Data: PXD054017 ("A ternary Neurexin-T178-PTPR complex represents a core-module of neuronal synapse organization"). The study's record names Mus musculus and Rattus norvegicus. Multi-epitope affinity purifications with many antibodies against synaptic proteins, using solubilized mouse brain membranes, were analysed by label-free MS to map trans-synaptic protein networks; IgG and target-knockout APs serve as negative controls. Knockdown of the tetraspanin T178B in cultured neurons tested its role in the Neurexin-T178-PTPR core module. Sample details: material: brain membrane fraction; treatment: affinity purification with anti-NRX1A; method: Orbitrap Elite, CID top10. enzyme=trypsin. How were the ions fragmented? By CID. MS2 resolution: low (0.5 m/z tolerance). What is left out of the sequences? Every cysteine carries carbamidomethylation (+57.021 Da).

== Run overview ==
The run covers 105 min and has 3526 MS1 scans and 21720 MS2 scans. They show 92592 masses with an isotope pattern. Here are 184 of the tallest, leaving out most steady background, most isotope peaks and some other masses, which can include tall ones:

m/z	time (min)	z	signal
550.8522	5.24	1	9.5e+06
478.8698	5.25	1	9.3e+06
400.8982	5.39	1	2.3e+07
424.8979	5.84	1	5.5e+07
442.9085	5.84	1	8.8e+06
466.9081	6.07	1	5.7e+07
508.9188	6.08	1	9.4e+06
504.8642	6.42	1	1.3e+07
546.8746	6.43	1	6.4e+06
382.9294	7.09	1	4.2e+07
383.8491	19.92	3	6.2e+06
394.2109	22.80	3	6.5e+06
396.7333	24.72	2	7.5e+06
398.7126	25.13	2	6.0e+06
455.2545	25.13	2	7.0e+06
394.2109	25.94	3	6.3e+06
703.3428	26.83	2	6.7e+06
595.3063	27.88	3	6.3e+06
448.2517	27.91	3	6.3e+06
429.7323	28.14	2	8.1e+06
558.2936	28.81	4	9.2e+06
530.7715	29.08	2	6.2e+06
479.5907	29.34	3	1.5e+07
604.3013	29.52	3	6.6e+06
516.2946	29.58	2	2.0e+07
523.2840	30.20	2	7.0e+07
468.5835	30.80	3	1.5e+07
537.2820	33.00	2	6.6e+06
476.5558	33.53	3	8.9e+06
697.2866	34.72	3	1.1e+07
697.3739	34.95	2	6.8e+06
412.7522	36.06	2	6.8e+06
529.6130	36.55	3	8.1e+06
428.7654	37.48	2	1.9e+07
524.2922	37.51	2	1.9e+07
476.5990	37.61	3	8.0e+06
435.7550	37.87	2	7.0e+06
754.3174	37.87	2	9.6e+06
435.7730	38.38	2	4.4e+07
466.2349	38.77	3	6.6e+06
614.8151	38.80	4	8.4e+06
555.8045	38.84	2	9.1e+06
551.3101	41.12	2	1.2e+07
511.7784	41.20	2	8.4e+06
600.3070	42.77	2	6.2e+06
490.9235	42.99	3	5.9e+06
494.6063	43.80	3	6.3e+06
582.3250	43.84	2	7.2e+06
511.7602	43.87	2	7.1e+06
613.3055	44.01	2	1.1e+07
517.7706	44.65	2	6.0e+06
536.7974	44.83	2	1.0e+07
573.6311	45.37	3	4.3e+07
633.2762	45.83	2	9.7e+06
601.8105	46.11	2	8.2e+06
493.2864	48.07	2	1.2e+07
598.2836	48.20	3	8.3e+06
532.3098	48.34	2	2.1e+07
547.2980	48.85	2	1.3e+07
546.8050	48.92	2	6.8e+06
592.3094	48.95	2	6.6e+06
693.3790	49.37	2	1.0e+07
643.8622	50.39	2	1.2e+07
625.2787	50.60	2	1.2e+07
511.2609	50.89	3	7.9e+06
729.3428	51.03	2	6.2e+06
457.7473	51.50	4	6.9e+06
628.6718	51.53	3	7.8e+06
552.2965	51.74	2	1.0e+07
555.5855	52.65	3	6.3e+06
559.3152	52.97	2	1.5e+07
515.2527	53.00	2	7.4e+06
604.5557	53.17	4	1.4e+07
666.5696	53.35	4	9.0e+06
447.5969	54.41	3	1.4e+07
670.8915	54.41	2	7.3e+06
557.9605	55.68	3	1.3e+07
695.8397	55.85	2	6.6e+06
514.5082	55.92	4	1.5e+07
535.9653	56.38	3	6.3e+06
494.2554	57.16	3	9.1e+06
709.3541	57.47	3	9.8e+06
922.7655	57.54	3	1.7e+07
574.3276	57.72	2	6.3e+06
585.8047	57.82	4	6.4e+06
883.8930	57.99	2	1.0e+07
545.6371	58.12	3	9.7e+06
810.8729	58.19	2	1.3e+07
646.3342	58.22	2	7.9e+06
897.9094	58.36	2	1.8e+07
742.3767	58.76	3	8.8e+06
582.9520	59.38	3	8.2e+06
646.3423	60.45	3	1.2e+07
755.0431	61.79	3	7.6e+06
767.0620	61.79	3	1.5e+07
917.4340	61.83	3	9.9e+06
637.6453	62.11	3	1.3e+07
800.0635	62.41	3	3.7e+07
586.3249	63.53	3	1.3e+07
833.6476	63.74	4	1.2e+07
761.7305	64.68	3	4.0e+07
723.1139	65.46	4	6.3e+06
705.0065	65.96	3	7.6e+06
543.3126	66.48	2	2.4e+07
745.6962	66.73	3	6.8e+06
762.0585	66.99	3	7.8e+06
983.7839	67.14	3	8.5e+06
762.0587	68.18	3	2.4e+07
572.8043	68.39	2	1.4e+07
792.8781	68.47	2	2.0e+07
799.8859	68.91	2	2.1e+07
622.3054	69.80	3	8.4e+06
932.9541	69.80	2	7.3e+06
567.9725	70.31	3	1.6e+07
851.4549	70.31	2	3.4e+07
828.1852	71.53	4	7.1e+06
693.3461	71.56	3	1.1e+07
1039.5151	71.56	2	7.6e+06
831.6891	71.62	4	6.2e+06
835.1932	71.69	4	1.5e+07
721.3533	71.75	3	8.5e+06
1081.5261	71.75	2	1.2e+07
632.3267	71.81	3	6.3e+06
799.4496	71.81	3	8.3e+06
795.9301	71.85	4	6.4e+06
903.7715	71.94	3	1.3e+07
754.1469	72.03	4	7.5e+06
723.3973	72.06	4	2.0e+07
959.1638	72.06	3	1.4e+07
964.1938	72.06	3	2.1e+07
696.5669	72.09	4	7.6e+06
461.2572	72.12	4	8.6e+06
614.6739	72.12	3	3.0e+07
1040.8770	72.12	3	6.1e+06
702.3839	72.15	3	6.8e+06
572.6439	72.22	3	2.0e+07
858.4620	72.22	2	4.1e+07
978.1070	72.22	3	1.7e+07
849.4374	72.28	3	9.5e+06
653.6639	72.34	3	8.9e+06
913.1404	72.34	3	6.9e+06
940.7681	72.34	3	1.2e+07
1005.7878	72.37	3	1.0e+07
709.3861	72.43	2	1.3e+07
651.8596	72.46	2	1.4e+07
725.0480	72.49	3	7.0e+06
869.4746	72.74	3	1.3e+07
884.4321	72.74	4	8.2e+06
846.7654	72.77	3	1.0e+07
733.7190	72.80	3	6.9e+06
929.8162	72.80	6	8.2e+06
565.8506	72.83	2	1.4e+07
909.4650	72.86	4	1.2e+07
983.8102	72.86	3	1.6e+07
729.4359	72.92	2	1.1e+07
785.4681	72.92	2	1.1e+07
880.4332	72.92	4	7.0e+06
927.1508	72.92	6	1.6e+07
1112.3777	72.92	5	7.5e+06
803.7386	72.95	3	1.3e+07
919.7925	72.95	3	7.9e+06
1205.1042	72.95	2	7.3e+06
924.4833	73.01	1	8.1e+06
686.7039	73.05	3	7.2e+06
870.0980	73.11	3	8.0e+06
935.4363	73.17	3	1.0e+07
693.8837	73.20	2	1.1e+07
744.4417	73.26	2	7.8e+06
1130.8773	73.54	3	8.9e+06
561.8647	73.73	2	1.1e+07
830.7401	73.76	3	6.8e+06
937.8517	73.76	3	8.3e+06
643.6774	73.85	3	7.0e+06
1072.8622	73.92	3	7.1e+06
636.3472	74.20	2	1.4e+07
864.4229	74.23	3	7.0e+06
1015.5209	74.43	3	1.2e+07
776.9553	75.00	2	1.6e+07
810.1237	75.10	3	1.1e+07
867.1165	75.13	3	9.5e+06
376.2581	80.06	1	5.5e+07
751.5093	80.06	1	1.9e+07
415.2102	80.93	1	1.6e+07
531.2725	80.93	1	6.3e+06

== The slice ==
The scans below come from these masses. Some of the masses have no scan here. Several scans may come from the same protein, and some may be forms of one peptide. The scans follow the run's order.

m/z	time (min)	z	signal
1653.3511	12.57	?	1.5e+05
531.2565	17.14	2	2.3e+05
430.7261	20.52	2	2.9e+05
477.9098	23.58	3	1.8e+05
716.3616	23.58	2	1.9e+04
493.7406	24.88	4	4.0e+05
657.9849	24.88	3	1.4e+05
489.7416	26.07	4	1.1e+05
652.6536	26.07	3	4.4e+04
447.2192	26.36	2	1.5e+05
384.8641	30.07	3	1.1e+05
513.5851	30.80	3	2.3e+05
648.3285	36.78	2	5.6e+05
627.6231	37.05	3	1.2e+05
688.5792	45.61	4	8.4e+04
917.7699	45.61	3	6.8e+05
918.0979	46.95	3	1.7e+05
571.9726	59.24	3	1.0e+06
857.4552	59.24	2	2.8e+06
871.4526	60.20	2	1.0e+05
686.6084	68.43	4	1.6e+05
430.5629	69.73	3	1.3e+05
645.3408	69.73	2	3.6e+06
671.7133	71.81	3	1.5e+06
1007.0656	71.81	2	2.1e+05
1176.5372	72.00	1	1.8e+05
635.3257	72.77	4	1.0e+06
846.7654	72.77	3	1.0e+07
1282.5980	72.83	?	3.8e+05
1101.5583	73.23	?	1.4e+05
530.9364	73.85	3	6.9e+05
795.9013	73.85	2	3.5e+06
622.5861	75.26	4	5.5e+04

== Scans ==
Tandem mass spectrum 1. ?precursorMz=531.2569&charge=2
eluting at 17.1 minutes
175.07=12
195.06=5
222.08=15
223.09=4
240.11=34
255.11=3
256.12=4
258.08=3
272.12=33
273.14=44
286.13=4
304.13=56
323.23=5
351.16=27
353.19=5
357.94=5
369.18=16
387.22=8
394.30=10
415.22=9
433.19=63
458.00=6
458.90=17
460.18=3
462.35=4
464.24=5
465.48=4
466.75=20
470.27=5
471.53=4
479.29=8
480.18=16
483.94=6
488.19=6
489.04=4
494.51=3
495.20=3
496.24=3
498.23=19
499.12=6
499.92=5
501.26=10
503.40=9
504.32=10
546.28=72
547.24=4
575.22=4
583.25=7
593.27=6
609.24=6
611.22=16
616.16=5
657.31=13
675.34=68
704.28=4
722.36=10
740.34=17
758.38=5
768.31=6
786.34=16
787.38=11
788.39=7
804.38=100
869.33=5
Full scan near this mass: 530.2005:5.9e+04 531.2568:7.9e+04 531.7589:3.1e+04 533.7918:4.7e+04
ID: EKEELEER
Confidence: 99%
Not ruled out: nothing close
Protein: F-box only protein 41 (Fbxo41, Q6NS60)
Marked peaks:
mz,ion
175.07,y1
240.11,b2-H2O
258.08,b2
286.13,y2-H2O
304.13,y2
369.18,b3-H2O
387.22,b3
415.22,y3-H2O
433.19,y3
466.75,y7++
488.19,a4
498.23,b4-H2O
546.28,y4
547.24,y4 iso1
611.22,b5-H2O
657.31,y5-H2O
675.34,y5
740.34,b6-H2O
758.38,b6
786.34,y6-H2O
804.38,y6
869.33,b7-H2O

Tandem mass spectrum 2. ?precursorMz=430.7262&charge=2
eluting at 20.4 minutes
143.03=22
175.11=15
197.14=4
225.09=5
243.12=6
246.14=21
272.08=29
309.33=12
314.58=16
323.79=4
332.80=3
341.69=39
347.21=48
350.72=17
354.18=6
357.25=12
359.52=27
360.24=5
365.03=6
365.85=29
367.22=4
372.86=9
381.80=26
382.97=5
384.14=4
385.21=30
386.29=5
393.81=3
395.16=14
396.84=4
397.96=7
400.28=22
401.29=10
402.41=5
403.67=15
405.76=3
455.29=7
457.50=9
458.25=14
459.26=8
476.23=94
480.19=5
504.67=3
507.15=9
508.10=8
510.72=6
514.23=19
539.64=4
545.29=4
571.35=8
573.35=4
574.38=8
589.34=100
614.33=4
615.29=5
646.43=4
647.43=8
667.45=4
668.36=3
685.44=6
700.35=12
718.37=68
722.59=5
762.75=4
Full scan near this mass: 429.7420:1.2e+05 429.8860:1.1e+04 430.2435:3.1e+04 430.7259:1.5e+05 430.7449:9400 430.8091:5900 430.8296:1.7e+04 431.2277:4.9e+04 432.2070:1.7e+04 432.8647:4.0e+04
ID: AAELETAR
Confidence: 99%
Not ruled out: nothing close
Protein: F-box only protein 41 (Fbxo41, Q6NS60)
Marked peaks:
mz,ion
143.03,b2
175.11,y1
246.14,y2
272.08,b3
347.21,y3
357.25,a4
367.22,b4-H2O
385.21,b4
386.29,b4 iso1
395.16,y7++
458.25,y4-H2O
476.23,y4
514.23,b5
571.35,y5-H2O
589.34,y5
615.29,b6
700.35,y6-H2O
718.37,y6

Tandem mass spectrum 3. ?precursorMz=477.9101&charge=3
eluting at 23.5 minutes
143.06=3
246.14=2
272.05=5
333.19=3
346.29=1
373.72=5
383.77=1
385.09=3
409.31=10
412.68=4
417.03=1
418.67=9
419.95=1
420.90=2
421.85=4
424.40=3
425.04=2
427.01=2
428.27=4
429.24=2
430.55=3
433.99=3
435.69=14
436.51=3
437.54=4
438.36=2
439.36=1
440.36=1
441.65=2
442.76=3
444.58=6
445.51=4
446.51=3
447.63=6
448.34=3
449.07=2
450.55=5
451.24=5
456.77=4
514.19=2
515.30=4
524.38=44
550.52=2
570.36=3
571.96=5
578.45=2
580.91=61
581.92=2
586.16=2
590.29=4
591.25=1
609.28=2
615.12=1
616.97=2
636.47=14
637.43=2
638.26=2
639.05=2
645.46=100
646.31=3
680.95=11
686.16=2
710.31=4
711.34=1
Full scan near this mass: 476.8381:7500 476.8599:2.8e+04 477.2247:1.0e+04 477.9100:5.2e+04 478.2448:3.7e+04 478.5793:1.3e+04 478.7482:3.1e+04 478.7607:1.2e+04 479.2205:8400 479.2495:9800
Relative to scan 2, this peptide measures about 571.27 Da heavier. Shared peaks include that scan's b2, b3 and b4. Shifted by that mass, divided by the ion's charge: scan 2's y7++ to 680.95 (y12++ here).
ID: AAELETARQESAR
Confidence: 99%
Not ruled out: nothing close
Protein: F-box only protein 41 (Fbxo41, Q6NS60)
Marked peaks:
mz,ion
143.06,b2
272.05,b3
333.19,y3
373.72,y6++
385.09,b4
409.31,y7++
421.85,b8++
524.38,y9++
580.91,y10++
590.29,y5
591.25,y5 iso1
636.47,y11-H2O++
645.46,y11++
680.95,y12++

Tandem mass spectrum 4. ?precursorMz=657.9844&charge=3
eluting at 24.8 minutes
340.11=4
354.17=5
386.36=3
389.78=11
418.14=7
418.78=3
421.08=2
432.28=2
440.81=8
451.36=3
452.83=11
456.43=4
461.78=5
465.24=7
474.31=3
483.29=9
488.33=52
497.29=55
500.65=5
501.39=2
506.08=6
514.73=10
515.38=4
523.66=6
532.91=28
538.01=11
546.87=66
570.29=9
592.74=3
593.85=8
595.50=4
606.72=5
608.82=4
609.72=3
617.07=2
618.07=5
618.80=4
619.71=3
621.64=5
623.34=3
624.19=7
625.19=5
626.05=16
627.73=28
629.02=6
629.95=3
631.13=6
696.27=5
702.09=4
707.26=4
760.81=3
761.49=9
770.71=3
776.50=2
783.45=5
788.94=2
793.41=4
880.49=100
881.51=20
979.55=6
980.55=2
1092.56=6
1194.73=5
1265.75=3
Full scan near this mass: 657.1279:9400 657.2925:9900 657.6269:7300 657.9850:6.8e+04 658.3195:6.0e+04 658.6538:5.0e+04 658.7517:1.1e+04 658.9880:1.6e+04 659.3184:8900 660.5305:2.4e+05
ID: M[+15.9949]REHHAGSAVPSTYAVSR
Confidence: 99%
Not ruled out: nothing close
Protein: F-box only protein 41 (Fbxo41, Q6NS60)
Marked peaks:
mz,ion
389.78,b6++
432.28,y4
440.81,y8++
452.83,b8-H2O++
488.33,b9-H2O++
497.29,b9++
538.01,b10-H2O++ or b15+++
546.87,b10++
570.29,b4
696.27,y6
702.09,y14++
707.26,b5
761.49,y15-H2O++ or b6-NH3
783.45,y7
880.49,y8
881.51,y8 iso1
979.55,y9
980.55,y9 iso1
1092.56,b10
1194.73,y12
1265.75,y13

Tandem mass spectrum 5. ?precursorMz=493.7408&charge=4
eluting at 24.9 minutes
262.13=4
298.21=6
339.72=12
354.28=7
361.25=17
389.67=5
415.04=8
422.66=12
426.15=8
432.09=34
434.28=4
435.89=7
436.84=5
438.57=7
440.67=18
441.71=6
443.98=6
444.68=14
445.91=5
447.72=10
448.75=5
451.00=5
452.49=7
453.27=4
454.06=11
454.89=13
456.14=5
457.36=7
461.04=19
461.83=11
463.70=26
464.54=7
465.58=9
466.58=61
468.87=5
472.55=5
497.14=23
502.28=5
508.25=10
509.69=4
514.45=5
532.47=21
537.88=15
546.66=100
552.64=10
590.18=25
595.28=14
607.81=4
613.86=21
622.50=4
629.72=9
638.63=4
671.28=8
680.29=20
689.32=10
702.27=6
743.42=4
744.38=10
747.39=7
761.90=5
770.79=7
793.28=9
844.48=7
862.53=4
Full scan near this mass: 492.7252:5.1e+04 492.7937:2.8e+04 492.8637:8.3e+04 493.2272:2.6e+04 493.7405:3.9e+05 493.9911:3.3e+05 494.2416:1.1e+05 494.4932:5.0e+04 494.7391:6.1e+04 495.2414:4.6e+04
Same neutral mass as scan 4, at another charge and at about the same time. Recurring here: scan 4's b9++, b10++, y4 and y8++.
ID: M[+15.9949]REHHAGSAVPSTYAVSR
Confidence: 98%
Not ruled out: nothing close
Protein: F-box only protein 41 (Fbxo41, Q6NS60)
Marked peaks:
mz,ion
262.13,y2
361.25,y3
432.09,y4
440.67,y8++
497.14,b9++
537.88,b10-H2O++ or b15+++
546.66,b10++
595.28,y5 or b11++
629.72,b12-H2O++
680.29,b13-H2O++
689.32,b13++ or b5-H2O

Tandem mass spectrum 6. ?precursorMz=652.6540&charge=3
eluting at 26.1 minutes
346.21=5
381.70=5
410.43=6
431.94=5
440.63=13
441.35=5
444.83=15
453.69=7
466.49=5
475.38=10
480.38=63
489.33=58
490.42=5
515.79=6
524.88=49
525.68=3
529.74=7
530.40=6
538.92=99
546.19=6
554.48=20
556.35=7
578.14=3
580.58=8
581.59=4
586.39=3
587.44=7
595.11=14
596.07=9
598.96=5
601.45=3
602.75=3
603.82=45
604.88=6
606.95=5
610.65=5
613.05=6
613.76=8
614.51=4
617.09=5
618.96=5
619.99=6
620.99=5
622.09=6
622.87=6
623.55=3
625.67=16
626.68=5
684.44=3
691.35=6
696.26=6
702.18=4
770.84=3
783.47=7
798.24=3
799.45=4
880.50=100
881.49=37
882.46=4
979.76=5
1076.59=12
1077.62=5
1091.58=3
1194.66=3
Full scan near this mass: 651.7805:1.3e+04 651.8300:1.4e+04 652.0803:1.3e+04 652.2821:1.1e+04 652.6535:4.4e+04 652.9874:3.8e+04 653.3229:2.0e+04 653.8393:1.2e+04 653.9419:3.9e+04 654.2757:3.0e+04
Compared with scan 4, the neutral mass is about 15.99 Da lighter. Shared peaks include scan 4's y7, y8, y8++ and y12. Shifted by that mass, divided by the ion's charge: scan 4's b4 to 554.48, b5 to 691.35, b6++ to 381.70, b9++ to 489.33, b10 to 1076.59.
ID: MREHHAGSAVPSTYAVSR
Confidence: 99%
Not ruled out: nothing close
Protein: F-box only protein 41 (Fbxo41, Q6NS60)
Marked peaks:
mz,ion
346.21,b5++
381.70,b6++
440.63,y8++
444.83,b8-H2O++
480.38,b9-H2O++
489.33,b9++
538.92,b10++
554.48,b4
587.44,b11++
595.11,b17+++
691.35,b5
783.47,y7
880.50,y8
881.49,y8 iso1
1076.59,b10
1077.62,b10 iso1
1194.66,y12

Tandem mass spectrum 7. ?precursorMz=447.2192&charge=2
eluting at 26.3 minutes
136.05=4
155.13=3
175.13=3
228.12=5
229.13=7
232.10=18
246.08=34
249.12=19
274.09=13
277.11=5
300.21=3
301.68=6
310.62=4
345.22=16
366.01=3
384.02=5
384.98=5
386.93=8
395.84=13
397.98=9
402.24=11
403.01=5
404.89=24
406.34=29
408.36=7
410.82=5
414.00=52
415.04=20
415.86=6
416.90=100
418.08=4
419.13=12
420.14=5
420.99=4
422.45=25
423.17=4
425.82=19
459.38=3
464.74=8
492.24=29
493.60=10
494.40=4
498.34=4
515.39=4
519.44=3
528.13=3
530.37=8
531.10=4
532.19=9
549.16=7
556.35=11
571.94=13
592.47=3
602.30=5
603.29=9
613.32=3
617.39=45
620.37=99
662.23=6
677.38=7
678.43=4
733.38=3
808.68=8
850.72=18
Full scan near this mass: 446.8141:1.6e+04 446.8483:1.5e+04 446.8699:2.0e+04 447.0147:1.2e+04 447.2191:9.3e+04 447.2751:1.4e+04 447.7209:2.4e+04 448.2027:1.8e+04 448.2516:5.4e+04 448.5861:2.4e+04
ID: CLQM[+15.9949]IGR
Confidence: 99%
Not ruled out: nothing close
Protein: F-box only protein 41 (Fbxo41, Q6NS60)
Marked peaks:
mz,ion
175.13,y1
232.10,y2
246.08,a2
274.09,b2
310.62,y5++
345.22,y3
402.24,b3
492.24,y4
531.10,b4-H2O
532.19,b4-NH3
549.16,b4
602.30,y5-H2O
603.29,y5-NH3
620.37,y5
662.23,b5
733.38,y6

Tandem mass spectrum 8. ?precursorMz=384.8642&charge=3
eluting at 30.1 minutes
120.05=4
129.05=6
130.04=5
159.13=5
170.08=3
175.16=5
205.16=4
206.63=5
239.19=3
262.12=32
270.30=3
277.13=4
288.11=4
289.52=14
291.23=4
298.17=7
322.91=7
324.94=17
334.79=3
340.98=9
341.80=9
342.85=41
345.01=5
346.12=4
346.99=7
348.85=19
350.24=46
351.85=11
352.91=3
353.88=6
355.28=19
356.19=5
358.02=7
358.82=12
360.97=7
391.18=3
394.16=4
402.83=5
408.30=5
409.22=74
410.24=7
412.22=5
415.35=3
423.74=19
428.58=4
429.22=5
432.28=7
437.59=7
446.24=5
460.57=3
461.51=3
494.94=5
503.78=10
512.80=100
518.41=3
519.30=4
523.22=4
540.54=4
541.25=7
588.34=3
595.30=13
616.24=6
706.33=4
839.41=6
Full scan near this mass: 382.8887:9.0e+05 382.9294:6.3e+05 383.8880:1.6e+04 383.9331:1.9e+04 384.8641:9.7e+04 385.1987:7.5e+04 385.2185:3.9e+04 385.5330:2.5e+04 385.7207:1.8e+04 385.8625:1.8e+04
ID: KGKDEWFSR
Confidence: 99%
Not ruled out: nothing close
Protein: Catenin delta-1 (Ctnnd1, P30999)
Marked peaks:
mz,ion
120.05,imm(F)
159.13,imm(W)
175.16,y1
262.12,y2
289.52,y4-H2O++ or y4-NH3++
391.18,y3-H2O
409.22,y3
410.24,y3 iso1
429.22,b4
446.24,b7++
503.78,y8-H2O++
512.80,y8++
595.30,y4
839.41,y6

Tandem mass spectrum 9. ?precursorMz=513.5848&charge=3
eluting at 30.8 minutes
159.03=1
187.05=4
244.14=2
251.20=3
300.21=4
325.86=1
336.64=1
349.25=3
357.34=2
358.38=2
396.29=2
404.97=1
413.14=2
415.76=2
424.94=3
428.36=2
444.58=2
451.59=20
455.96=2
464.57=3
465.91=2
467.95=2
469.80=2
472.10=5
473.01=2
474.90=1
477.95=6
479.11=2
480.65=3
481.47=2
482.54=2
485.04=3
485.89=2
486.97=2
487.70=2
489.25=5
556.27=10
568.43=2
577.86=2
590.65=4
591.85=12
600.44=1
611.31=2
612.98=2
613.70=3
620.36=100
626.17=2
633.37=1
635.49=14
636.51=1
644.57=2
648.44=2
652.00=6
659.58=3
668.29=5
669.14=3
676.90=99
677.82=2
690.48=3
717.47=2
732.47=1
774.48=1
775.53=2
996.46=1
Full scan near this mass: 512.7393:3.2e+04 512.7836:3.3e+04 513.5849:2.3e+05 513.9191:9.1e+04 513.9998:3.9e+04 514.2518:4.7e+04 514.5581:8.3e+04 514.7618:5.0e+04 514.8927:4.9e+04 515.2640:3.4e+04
ID: GELGASQEGSEHIPK
Confidence: 90%
Not ruled out: nothing close
Protein: Sorbin and SH3 domain-containing protein 1 (Sorbs1, Q62417)
Marked peaks:
mz,ion
187.05,b2
244.14,y2
300.21,b3
451.59,y13+++
556.27,y10++
591.85,y11++ or b12++
620.36,y12++
676.90,y13++

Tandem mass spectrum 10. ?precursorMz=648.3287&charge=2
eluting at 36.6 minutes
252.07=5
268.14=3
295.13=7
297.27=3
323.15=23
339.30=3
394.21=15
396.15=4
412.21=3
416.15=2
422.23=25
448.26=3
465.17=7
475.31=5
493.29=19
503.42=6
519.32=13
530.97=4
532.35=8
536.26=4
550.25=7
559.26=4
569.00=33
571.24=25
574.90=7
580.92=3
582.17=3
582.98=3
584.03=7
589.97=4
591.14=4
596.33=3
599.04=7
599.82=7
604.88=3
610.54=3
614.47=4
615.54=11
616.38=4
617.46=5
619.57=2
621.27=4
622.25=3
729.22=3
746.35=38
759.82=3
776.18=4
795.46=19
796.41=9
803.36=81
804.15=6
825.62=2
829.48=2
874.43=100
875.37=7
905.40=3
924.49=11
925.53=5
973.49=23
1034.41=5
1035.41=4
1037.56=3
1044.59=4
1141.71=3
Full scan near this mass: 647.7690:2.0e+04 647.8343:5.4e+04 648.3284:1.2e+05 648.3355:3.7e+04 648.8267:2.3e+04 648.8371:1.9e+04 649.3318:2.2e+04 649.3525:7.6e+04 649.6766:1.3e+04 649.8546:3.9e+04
ID: PGPAVAGPLNSCR
Confidence: 99%
Not ruled out: nothing close
Protein: F-box only protein 41 (Fbxo41, Q6NS60)
Marked peaks:
mz,ion
252.07,b3
295.13,a4
323.15,b4
394.21,a5
422.23,b5 or y3
475.31,b6-H2O
493.29,b6
519.32,y4-NH3
532.35,b7-H2O
536.26,y4
550.25,b7
571.24,y11++
599.82,y12++
746.35,y6
803.36,y7
874.43,y8
875.37,y8 iso1
973.49,y9
1044.59,y10
1141.71,y11

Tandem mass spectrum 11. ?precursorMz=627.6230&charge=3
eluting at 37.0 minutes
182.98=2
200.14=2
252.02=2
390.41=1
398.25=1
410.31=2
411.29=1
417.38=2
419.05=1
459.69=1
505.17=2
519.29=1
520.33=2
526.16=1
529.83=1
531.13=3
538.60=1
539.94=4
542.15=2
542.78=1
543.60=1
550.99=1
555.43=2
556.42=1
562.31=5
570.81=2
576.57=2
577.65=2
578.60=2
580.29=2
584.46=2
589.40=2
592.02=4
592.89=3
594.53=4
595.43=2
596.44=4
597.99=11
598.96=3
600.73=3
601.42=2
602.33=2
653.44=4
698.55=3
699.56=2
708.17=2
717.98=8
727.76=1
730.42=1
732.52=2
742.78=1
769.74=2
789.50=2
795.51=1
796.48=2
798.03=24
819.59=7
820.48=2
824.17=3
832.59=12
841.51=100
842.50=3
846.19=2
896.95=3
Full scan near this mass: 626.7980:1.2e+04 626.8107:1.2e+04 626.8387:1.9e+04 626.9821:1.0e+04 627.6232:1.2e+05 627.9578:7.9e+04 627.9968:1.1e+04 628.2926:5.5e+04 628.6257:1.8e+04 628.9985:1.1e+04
ID: AQSCENLCVSLNDSKR
Confidence: 99%
Not ruled out: nothing close
Protein: Sorbin and SH3 domain-containing protein 1 (Sorbs1, Q62417)
Marked peaks:
mz,ion
200.14,b2
539.94,y9++
596.44,y10++
601.42,y5-H2O
653.44,y11++
717.98,y12++
732.52,y6
798.03,y13++
819.59,y7
820.48,y7 iso1
832.59,y14-H2O++
841.51,y14++

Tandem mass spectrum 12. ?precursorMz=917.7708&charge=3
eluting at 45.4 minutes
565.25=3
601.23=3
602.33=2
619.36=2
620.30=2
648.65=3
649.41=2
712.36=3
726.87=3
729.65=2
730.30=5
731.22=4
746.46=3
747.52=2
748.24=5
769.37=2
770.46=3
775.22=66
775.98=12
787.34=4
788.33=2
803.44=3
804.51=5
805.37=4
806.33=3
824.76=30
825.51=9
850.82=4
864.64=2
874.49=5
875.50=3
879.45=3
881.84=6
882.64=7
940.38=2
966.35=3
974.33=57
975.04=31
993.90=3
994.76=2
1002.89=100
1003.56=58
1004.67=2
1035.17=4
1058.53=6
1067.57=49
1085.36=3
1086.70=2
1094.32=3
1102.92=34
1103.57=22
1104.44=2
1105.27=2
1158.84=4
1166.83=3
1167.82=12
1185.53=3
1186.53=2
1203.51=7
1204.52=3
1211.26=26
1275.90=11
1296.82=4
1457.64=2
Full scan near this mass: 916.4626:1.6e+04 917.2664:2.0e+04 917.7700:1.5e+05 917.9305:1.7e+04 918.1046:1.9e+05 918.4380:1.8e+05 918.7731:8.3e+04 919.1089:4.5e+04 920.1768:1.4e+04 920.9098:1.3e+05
Against scan 10, the neutral mass is about 1455.65 Da heavier. Recurring here: that scan's y6, y7 and y8.
ID: TTESEAEGPSDVPRPGPAVAGPLNSCR
Confidence: 99%
Not ruled out: nothing close
Protein: F-box only protein 41 (Fbxo41, Q6NS60)
Marked peaks:
mz,ion
601.23,b6-H2O
619.36,b6
730.30,b7-H2O
746.46,y6
748.24,b7
775.22,y15++
787.34,b8-H2O
788.33,b8-H2O iso1
803.44,y7
824.76,y16++
874.49,y8
875.50,y8 iso1
974.33,y19++
975.04,b20++
1002.89,y20++
1003.56,b21++
1102.92,y22++
1185.53,b12-H2O
1186.53,b12-H2O iso1
1203.51,b12
1204.52,b12 iso1

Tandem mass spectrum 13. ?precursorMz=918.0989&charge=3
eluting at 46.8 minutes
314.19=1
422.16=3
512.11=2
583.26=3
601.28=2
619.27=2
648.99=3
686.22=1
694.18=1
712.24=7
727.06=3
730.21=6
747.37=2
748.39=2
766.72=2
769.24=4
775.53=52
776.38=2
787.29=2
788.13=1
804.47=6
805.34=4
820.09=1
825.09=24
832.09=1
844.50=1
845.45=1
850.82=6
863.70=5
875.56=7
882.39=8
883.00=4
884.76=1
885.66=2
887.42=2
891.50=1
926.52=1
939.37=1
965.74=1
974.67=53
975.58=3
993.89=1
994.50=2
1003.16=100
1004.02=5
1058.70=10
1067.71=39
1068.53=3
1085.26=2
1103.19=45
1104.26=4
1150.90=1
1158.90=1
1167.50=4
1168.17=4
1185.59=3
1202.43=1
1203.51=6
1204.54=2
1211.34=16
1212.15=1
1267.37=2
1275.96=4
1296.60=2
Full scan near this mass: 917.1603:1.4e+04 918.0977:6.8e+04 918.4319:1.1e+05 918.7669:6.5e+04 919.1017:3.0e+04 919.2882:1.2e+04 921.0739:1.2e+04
Compared with scan 12, the neutral mass is about 0.98 Da heavier. The peaks in common include scan 12's b7, b12, y15++, y16++, y20++ and y22++.
ID: TTESEAEGPSDVPRPGPAVAGPLN[+0.9840]SCR
Confidence: 95%
Not ruled out: nothing close
Protein: F-box only protein 41 (Fbxo41, Q6NS60)
Marked peaks:
mz,ion
422.16,y3
648.99,y13++
712.24,y21+++
727.06,y14++
748.39,b7
775.53,y15++
804.47,y7
825.09,y16++
875.56,y8
882.39,y17++
974.67,y9 or y19++
1003.16,y20++
1058.70,y21-H2O++
1067.71,y21++
1103.19,y22++
1167.50,y23++
1185.59,b12-H2O
1203.51,b12
1204.54,b12 iso1
1211.34,y24++
1275.96,y25++
1296.60,y13

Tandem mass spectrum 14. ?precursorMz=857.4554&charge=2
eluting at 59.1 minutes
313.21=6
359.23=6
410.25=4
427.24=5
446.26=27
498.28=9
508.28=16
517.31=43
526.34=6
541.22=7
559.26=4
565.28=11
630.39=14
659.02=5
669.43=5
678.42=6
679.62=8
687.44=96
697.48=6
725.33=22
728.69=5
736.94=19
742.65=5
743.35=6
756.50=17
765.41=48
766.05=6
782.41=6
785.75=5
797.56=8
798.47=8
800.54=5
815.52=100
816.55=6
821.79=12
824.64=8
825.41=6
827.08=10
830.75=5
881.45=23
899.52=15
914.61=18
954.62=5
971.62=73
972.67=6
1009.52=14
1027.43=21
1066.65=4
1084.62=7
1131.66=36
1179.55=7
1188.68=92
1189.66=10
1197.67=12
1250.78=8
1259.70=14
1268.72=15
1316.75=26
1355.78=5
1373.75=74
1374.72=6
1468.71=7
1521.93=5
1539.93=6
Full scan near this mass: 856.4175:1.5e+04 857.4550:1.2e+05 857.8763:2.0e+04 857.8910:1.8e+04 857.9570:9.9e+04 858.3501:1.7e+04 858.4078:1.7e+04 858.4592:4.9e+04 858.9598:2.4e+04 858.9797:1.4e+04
ID: ALGVGGAGCGVQGLASLAR
Confidence: 99%
Not ruled out: nothing close
Protein: F-box only protein 41 (Fbxo41, Q6NS60)
Marked peaks:
mz,ion
313.21,a4
359.23,y3
427.24,a6
446.26,y4
498.28,a7
508.28,b7-H2O
517.31,y5
526.34,b7
565.28,b8-H2O
630.39,y6 or y13++
659.02,y14++
669.43,y7-H2O
687.44,y7
725.33,b9-H2O
736.94,y16++
743.35,b9
756.50,y17-H2O++
765.41,y17++
782.41,b10-H2O
797.56,y8-H2O
798.47,y8-NH3
800.54,b10
815.52,y8
816.55,y8 iso1
881.45,b11-H2O
899.52,b11
914.61,y9
954.62,y10-NH3
971.62,y10
972.67,y10 iso1
1009.52,b12-H2O
1027.43,b12
1066.65,b13-H2O
1084.62,b13
1131.66,y11
1179.55,b14-H2O
1188.68,y12
1189.66,y12 iso1
1197.67,b14
1250.78,b15-H2O
1259.70,y13
1268.72,b15
1316.75,y14
1373.75,y15
1374.72,y15 iso1
1468.71,b17
1521.93,b18-H2O
1539.93,b18

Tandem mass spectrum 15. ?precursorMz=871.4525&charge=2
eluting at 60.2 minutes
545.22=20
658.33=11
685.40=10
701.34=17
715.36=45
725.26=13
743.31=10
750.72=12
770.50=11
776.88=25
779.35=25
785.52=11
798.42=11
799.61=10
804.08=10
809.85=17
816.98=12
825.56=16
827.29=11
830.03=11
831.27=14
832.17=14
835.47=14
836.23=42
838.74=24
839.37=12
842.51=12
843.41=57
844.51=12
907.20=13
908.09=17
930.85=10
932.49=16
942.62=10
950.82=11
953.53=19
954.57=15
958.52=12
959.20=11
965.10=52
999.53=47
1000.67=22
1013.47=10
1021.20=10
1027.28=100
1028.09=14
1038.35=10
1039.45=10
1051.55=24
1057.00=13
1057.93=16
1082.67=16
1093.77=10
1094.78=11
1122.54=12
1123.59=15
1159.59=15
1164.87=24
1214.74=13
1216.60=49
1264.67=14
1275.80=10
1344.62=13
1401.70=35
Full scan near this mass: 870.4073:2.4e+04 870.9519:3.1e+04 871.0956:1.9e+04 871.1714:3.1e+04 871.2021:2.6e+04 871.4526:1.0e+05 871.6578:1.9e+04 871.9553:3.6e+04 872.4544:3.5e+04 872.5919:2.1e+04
Compared with scan 14, this peptide measures about 27.99 Da heavier. Recurring here: scan 14's b9. Shifted by that mass: scan 14's y5 to 545.22, y7 to 715.36, y8 to 843.41, y9 to 942.62, y10 to 999.53.
ID: ALGVGGAGCGVQGLAS[+27.9949]LAR
Confidence: 80%
Not ruled out: nothing close
Protein: F-box only protein 41 (Fbxo41, Q6NS60), if the peptide is right
Marked peaks:
mz,ion
545.22,y5
658.33,y6
701.34,y15++
715.36,y7
725.26,b9-H2O
743.31,b9
779.35,y17++
836.23,y18++
843.41,y8
844.51,y8 iso1
942.62,y9
999.53,y10
1000.67,y10 iso1
1159.59,y11
1216.60,y12
1344.62,y14
1401.70,y15

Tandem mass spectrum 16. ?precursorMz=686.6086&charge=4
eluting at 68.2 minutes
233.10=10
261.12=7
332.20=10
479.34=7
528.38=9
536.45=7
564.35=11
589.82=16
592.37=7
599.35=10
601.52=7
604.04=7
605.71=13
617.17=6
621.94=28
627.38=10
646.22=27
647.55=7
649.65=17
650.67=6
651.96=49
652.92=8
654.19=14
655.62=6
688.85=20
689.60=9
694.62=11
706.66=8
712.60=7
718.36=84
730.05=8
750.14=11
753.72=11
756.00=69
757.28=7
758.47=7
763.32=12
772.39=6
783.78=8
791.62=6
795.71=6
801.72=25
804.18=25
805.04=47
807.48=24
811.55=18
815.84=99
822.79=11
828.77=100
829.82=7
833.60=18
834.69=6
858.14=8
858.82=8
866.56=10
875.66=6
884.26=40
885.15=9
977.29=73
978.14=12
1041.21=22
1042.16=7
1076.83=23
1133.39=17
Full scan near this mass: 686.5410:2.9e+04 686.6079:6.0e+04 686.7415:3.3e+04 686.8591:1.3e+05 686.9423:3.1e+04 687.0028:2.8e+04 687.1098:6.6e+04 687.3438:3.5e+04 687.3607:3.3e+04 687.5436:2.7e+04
ID: FLAM[+15.9949]LAQWCTQAHSLTLQNLKPR
Confidence: 99%
Not ruled out: nothing close
Protein: F-box only protein 41 (Fbxo41, Q6NS60)
Marked peaks:
mz,ion
233.10,a2
261.12,b2
332.20,b3
479.34,b4
536.45,y14+++
564.35,a5
589.82,y15+++
592.37,b5
627.38,y5
651.96,y16+++
654.19,y11++
694.62,y17+++
718.36,y18+++
753.72,y13++
756.00,y19+++
791.62,b7
804.18,y14++
805.04,y20+++
828.77,y21+++
884.26,y15++
977.29,y16++ or b8
1041.21,y17++
1076.83,y18++
1133.39,y19++

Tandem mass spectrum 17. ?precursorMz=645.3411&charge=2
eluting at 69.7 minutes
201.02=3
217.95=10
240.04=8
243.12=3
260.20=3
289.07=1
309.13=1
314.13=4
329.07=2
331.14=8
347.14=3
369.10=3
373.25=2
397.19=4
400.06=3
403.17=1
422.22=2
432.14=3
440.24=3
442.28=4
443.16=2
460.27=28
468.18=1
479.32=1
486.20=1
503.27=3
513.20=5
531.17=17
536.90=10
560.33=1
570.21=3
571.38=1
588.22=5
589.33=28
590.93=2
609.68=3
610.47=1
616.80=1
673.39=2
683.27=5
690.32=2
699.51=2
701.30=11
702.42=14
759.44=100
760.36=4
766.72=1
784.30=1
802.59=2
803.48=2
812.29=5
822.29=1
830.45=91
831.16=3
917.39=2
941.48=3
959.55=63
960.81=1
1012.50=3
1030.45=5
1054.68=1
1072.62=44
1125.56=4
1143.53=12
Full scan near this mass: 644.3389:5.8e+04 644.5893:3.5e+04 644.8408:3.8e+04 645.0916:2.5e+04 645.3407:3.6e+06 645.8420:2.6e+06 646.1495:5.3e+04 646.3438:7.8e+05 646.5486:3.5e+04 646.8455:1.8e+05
ID: GCLEAGLESLLK
Confidence: 99%
Not ruled out: nothing close
Protein: F-box only protein 41 (Fbxo41, Q6NS60)
Marked peaks:
mz,ion
201.02,b2-NH3
217.95,b2
243.12,y2-NH3
260.20,y2
314.13,b3-NH3
331.14,b3
373.25,y3
432.14,a4
460.27,y4
503.27,a5
513.20,b5-H2O
531.17,b5
536.90,y10++
570.21,b6-H2O
588.22,b6
589.33,y5
683.27,b7-H2O
701.30,b7
702.42,y6
759.44,y7
760.36,y7 iso1
812.29,b8-H2O
830.45,y8
917.39,b9
941.48,y9-H2O
959.55,y9
1012.50,b10-H2O
1030.45,b10
1072.62,y10
1125.56,b11-H2O
1143.53,b11

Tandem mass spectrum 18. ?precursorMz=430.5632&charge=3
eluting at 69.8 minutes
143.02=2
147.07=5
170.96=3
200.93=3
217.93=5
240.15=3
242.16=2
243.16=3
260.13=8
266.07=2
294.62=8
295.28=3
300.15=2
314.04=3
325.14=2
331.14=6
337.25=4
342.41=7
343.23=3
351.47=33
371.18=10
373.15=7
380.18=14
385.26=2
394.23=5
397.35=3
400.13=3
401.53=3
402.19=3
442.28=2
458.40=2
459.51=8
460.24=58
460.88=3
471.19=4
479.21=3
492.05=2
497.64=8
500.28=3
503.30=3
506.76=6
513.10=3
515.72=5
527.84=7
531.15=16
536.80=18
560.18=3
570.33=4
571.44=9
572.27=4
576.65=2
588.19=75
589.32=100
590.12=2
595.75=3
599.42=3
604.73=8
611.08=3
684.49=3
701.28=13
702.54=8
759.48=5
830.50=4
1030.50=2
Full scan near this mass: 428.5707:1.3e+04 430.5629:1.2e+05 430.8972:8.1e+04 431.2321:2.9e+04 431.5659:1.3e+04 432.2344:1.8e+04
Same neutral mass as scan 17, in a different charge state and at about the same time. Shared peaks include scan 17's y2, y3, y4, y5, y6, y7, y8 and y10++.
ID: GCLEAGLESLLK
Confidence: 99%
Not ruled out: nothing close
Protein: F-box only protein 41 (Fbxo41, Q6NS60)
Marked peaks:
mz,ion
147.07,y1
217.93,b2
242.16,y2-H2O
243.16,y2-NH3
260.13,y2
294.62,b6++
331.14,b3
351.47,b7++ or y6++
371.18,y7-H2O++
373.15,y3
380.18,y7++
459.51,b9++
460.24,y4
515.72,b10++
531.15,b5
536.80,y10++
571.44,y5-H2O
588.19,b6
589.32,y5
701.28,b7
702.54,y6
759.48,y7
830.50,y8
1030.50,b10

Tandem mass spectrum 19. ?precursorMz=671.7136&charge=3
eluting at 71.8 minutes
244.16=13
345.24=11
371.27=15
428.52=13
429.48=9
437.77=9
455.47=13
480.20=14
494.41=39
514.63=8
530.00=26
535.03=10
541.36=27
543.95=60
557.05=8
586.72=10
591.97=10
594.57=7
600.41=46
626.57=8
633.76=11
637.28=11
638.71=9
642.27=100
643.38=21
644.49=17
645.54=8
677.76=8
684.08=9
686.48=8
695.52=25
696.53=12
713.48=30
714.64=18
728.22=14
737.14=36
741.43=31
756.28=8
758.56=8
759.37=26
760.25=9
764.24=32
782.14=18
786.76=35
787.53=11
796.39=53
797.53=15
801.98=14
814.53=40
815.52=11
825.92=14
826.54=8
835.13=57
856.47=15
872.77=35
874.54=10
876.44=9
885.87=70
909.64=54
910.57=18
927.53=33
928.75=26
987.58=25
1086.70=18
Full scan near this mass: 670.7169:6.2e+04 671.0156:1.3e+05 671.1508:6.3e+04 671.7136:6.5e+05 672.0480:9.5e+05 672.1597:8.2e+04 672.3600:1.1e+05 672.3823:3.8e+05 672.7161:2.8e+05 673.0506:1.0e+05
ID: EGLKGLEM[+15.9949]LVLTATPVTPK
Confidence: 99%
Not ruled out: nothing close
Protein: F-box only protein 41 (Fbxo41, Q6NS60)
Marked peaks:
mz,ion
244.16,y2
345.24,y3
437.77,b8++
455.47,y9-H2O++
494.41,b9++
535.03,b10-H2O++
541.36,y5
543.95,b10++
600.41,b11++
642.27,y6
643.38,y6 iso1
686.48,b13++
713.48,y7
714.64,y7 iso1
737.14,b14++
814.53,y8
815.52,y8 iso1
835.13,b16++
856.47,b8-H2O
874.54,b8
885.87,b17++
927.53,y9
987.58,b9
1086.70,b10

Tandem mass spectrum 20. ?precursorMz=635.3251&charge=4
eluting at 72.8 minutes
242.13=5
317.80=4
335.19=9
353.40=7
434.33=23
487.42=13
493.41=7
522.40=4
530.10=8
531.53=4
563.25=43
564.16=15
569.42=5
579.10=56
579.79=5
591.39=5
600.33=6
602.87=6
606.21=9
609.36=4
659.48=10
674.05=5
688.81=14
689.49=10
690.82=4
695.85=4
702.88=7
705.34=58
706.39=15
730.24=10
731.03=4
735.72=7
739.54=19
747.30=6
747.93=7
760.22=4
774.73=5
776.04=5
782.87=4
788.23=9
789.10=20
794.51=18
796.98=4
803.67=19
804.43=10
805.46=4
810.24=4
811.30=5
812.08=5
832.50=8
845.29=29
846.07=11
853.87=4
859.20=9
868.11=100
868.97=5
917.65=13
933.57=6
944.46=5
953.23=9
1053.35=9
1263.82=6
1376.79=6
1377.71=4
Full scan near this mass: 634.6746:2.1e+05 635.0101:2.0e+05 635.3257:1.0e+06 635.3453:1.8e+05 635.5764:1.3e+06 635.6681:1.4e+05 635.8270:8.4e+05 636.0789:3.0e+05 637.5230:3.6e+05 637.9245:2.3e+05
ID: LQVLELDHVSEITQEVAAEVCR
Confidence: 99%
Not ruled out: nothing close
Protein: F-box only protein 41 (Fbxo41, Q6NS60)
Marked peaks:
mz,ion
242.13,b2
317.80,y5++
335.19,y2
353.40,y6++
434.33,y3
563.25,y4
564.16,y4 iso1
688.81,b12++
702.88,y12++
705.34,y6
706.39,y6 iso1
739.54,b13++
794.51,b7-NH3 or b14-H2O++
803.67,b14++
811.30,b7
859.20,b15-H2O++
868.11,b15++
917.65,b16++
933.57,y8
953.23,b17++
1053.35,b19++
1263.82,b11
1376.79,b12
1377.71,b12 iso1

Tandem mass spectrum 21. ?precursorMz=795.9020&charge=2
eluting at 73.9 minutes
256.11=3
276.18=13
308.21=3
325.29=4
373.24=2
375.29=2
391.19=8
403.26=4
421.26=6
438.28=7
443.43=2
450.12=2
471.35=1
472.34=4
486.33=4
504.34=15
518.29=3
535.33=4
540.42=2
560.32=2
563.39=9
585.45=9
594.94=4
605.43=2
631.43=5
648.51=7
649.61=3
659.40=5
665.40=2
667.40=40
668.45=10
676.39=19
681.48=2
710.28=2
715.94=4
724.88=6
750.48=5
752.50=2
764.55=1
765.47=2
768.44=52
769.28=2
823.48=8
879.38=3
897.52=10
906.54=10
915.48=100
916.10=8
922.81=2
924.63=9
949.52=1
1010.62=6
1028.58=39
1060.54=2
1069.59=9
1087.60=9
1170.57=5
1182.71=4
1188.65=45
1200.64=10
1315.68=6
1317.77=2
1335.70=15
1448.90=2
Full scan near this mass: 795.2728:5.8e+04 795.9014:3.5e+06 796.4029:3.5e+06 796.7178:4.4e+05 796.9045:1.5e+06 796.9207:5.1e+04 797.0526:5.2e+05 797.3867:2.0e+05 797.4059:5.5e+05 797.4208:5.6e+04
ID: AALFCIFTYLDTR
Confidence: 99%
Not ruled out: nothing close
Protein: F-box only protein 41 (Fbxo41, Q6NS60)
Marked peaks:
mz,ion
256.11,b3
276.18,y2
373.24,y3-H2O
375.29,a4
391.19,y3
403.26,b4
486.33,y4-H2O
504.34,y4
535.33,a5
563.39,b5
594.94,y9++
667.40,y5
668.45,y5 iso1
676.39,b6
715.94,y11-H2O++
724.88,y11++
750.48,y6-H2O
768.44,y6
769.28,y6 iso1
823.48,b7
897.52,y7-H2O
906.54,b8-H2O
915.48,y7
924.63,b8
1010.62,y8-H2O
1028.58,y8
1069.59,b9-H2O
1087.60,b9
1170.57,y9-H2O
1182.71,b10-H2O
1188.65,y9
1200.64,b10
1315.68,b11
1317.77,y10-H2O
1335.70,y10

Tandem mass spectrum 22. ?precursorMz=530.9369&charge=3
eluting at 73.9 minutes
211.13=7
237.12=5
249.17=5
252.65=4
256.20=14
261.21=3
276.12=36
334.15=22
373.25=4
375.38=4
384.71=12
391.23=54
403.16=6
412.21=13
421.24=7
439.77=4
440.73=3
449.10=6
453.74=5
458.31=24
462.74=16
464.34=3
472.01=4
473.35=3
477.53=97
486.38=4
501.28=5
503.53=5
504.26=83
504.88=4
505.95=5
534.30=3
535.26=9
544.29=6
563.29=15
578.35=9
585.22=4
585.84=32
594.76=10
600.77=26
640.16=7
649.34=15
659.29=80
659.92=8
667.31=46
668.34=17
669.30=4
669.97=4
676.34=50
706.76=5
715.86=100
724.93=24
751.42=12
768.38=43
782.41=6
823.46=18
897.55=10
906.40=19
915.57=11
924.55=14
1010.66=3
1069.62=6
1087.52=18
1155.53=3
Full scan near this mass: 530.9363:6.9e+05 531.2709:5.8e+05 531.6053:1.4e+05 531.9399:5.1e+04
The same neutral mass as scan 21, at another charge and at about the same time. Recurring here: that scan's y2, y3, y4, y5, y6, y7, y9++ and y11++.
ID: AALFCIFTYLDTR
Confidence: 99%
Not ruled out: nothing close
Protein: F-box only protein 41 (Fbxo41, Q6NS60)
Marked peaks:
mz,ion
252.65,y4++
256.20,b3
276.12,y2
334.15,y5++
373.25,y3-H2O
384.71,y6++
391.23,y3
412.21,b7++
453.74,b8-H2O++
458.31,y7++
462.74,b8++
504.26,y4
535.26,a5 or b9-H2O++
544.29,b9++
563.29,b5
585.84,y9-H2O++
594.76,y9++
600.77,b10++
649.34,y5-H2O or b11-H2O++
659.29,y10-H2O++
667.31,y5
676.34,b6
715.86,y11-H2O++
724.93,y11++
751.42,y12-H2O++ or y6-NH3
768.38,y6
823.46,b7
906.40,b8-H2O
915.57,y7
924.55,b8
1087.52,b9

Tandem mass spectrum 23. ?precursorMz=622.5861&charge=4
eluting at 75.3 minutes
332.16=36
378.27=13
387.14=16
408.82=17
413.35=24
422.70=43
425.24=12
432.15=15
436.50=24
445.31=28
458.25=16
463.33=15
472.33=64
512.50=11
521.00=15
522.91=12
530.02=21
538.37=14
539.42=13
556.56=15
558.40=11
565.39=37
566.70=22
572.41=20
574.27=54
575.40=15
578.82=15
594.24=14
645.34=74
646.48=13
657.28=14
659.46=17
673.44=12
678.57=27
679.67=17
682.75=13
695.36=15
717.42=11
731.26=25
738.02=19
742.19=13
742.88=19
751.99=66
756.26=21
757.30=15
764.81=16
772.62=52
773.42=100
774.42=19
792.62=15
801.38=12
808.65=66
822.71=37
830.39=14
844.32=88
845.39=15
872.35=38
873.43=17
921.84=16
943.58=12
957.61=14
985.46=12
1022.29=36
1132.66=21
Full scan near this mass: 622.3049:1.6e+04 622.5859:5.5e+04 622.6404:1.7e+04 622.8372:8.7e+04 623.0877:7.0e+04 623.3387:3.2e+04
ID: LRECDGLVDALIFIVQAEIGQK
Confidence: 99%
Not ruled out: nothing close
Protein: Catenin delta-1 (Ctnnd1, P30999)
Marked peaks:
mz,ion
332.16,y3
387.14,y7++
422.70,b7++
445.31,y4
472.33,b8++
530.02,b9++
565.39,b10++
574.27,y5
575.40,y5 iso1
645.34,y6
646.48,y6 iso1
657.28,b5-NH3
678.57,b12++
731.26,b6
742.88,b13-H2O++
751.99,b13++
772.62,y14++
773.42,y7
774.42,y7 iso1
808.65,b14++
822.71,y15++
844.32,b7
845.39,b7 iso1
872.35,y8
873.43,y8 iso1
943.58,b8
957.61,b17++
985.46,y9
1022.29,b18++
1132.66,y10

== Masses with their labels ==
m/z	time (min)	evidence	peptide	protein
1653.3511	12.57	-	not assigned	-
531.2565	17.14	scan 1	EKEELEER	Fbxo41
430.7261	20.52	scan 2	AAELETAR	Fbxo41
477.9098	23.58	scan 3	AAELETARQESAR	Fbxo41
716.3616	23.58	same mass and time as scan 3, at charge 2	AAELETARQESAR	Fbxo41
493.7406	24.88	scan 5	M[+15.9949]REHHAGSAVPSTYAVSR	Fbxo41
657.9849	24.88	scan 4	M[+15.9949]REHHAGSAVPSTYAVSR	Fbxo41
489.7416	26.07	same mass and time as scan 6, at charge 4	MREHHAGSAVPSTYAVSR	Fbxo41
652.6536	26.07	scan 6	MREHHAGSAVPSTYAVSR	Fbxo41
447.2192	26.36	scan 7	CLQM[+15.9949]IGR	Fbxo41
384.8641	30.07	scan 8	KGKDEWFSR	Ctnnd1
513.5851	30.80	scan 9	GELGASQEGSEHIPK	Sorbs1
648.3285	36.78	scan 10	PGPAVAGPLNSCR	Fbxo41
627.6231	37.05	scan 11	AQSCENLCVSLNDSKR	Sorbs1
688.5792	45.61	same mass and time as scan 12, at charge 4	TTESEAEGPSDVPRPGPAVAGPLNSCR	Fbxo41
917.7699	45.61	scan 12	TTESEAEGPSDVPRPGPAVAGPLNSCR	Fbxo41
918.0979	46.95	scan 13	TTESEAEGPSDVPRPGPAVAGPLN[+0.9840]SCR	Fbxo41
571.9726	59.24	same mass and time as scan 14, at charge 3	ALGVGGAGCGVQGLASLAR	Fbxo41
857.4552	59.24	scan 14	ALGVGGAGCGVQGLASLAR	Fbxo41
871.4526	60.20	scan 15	ALGVGGAGCGVQGLAS[+27.9949]LAR (uncertain)	Fbxo41, if the peptide is right
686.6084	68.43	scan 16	FLAM[+15.9949]LAQWCTQAHSLTLQNLKPR	Fbxo41
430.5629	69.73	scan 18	GCLEAGLESLLK	Fbxo41
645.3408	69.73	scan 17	GCLEAGLESLLK	Fbxo41
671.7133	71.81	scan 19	EGLKGLEM[+15.9949]LVLTATPVTPK	Fbxo41
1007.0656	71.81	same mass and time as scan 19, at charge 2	EGLKGLEM[+15.9949]LVLTATPVTPK	Fbxo41
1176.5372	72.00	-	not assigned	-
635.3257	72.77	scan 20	LQVLELDHVSEITQEVAAEVCR	Fbxo41
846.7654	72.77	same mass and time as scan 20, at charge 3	LQVLELDHVSEITQEVAAEVCR	Fbxo41
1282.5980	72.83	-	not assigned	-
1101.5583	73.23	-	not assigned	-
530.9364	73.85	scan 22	AALFCIFTYLDTR	Fbxo41
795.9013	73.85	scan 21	AALFCIFTYLDTR	Fbxo41
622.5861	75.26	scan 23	LRECDGLVDALIFIVQAEIGQK	Ctnnd1

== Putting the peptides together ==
- Scans 1, 2, 3, 4, 5, 6, 7, 10, 12, 13, 14, 16, 17, 18, 19, 20, 21 and 22: 13 peptides of F-box only protein 41 (Fbxo41, Q6NS60). These scans cover residues 243-255, 259-266, 375-392, 491-517, 553-565, 601-623, 640-651, 732-738, 745-763 and 768-808 of its 873 residues. Scan 15 may belong here too.
- Scans 8 and 23: 2 peptides of Catenin delta-1 (Ctnnd1, P30999). These scans cover residues 548-569 and 623-631 of its 938 residues.
- Scans 9 and 11: 2 peptides of Sorbin and SH3 domain-containing protein 1 (Sorbs1, Q62417). These scans cover residues 552-567 and 661-675 of its 1290 residues.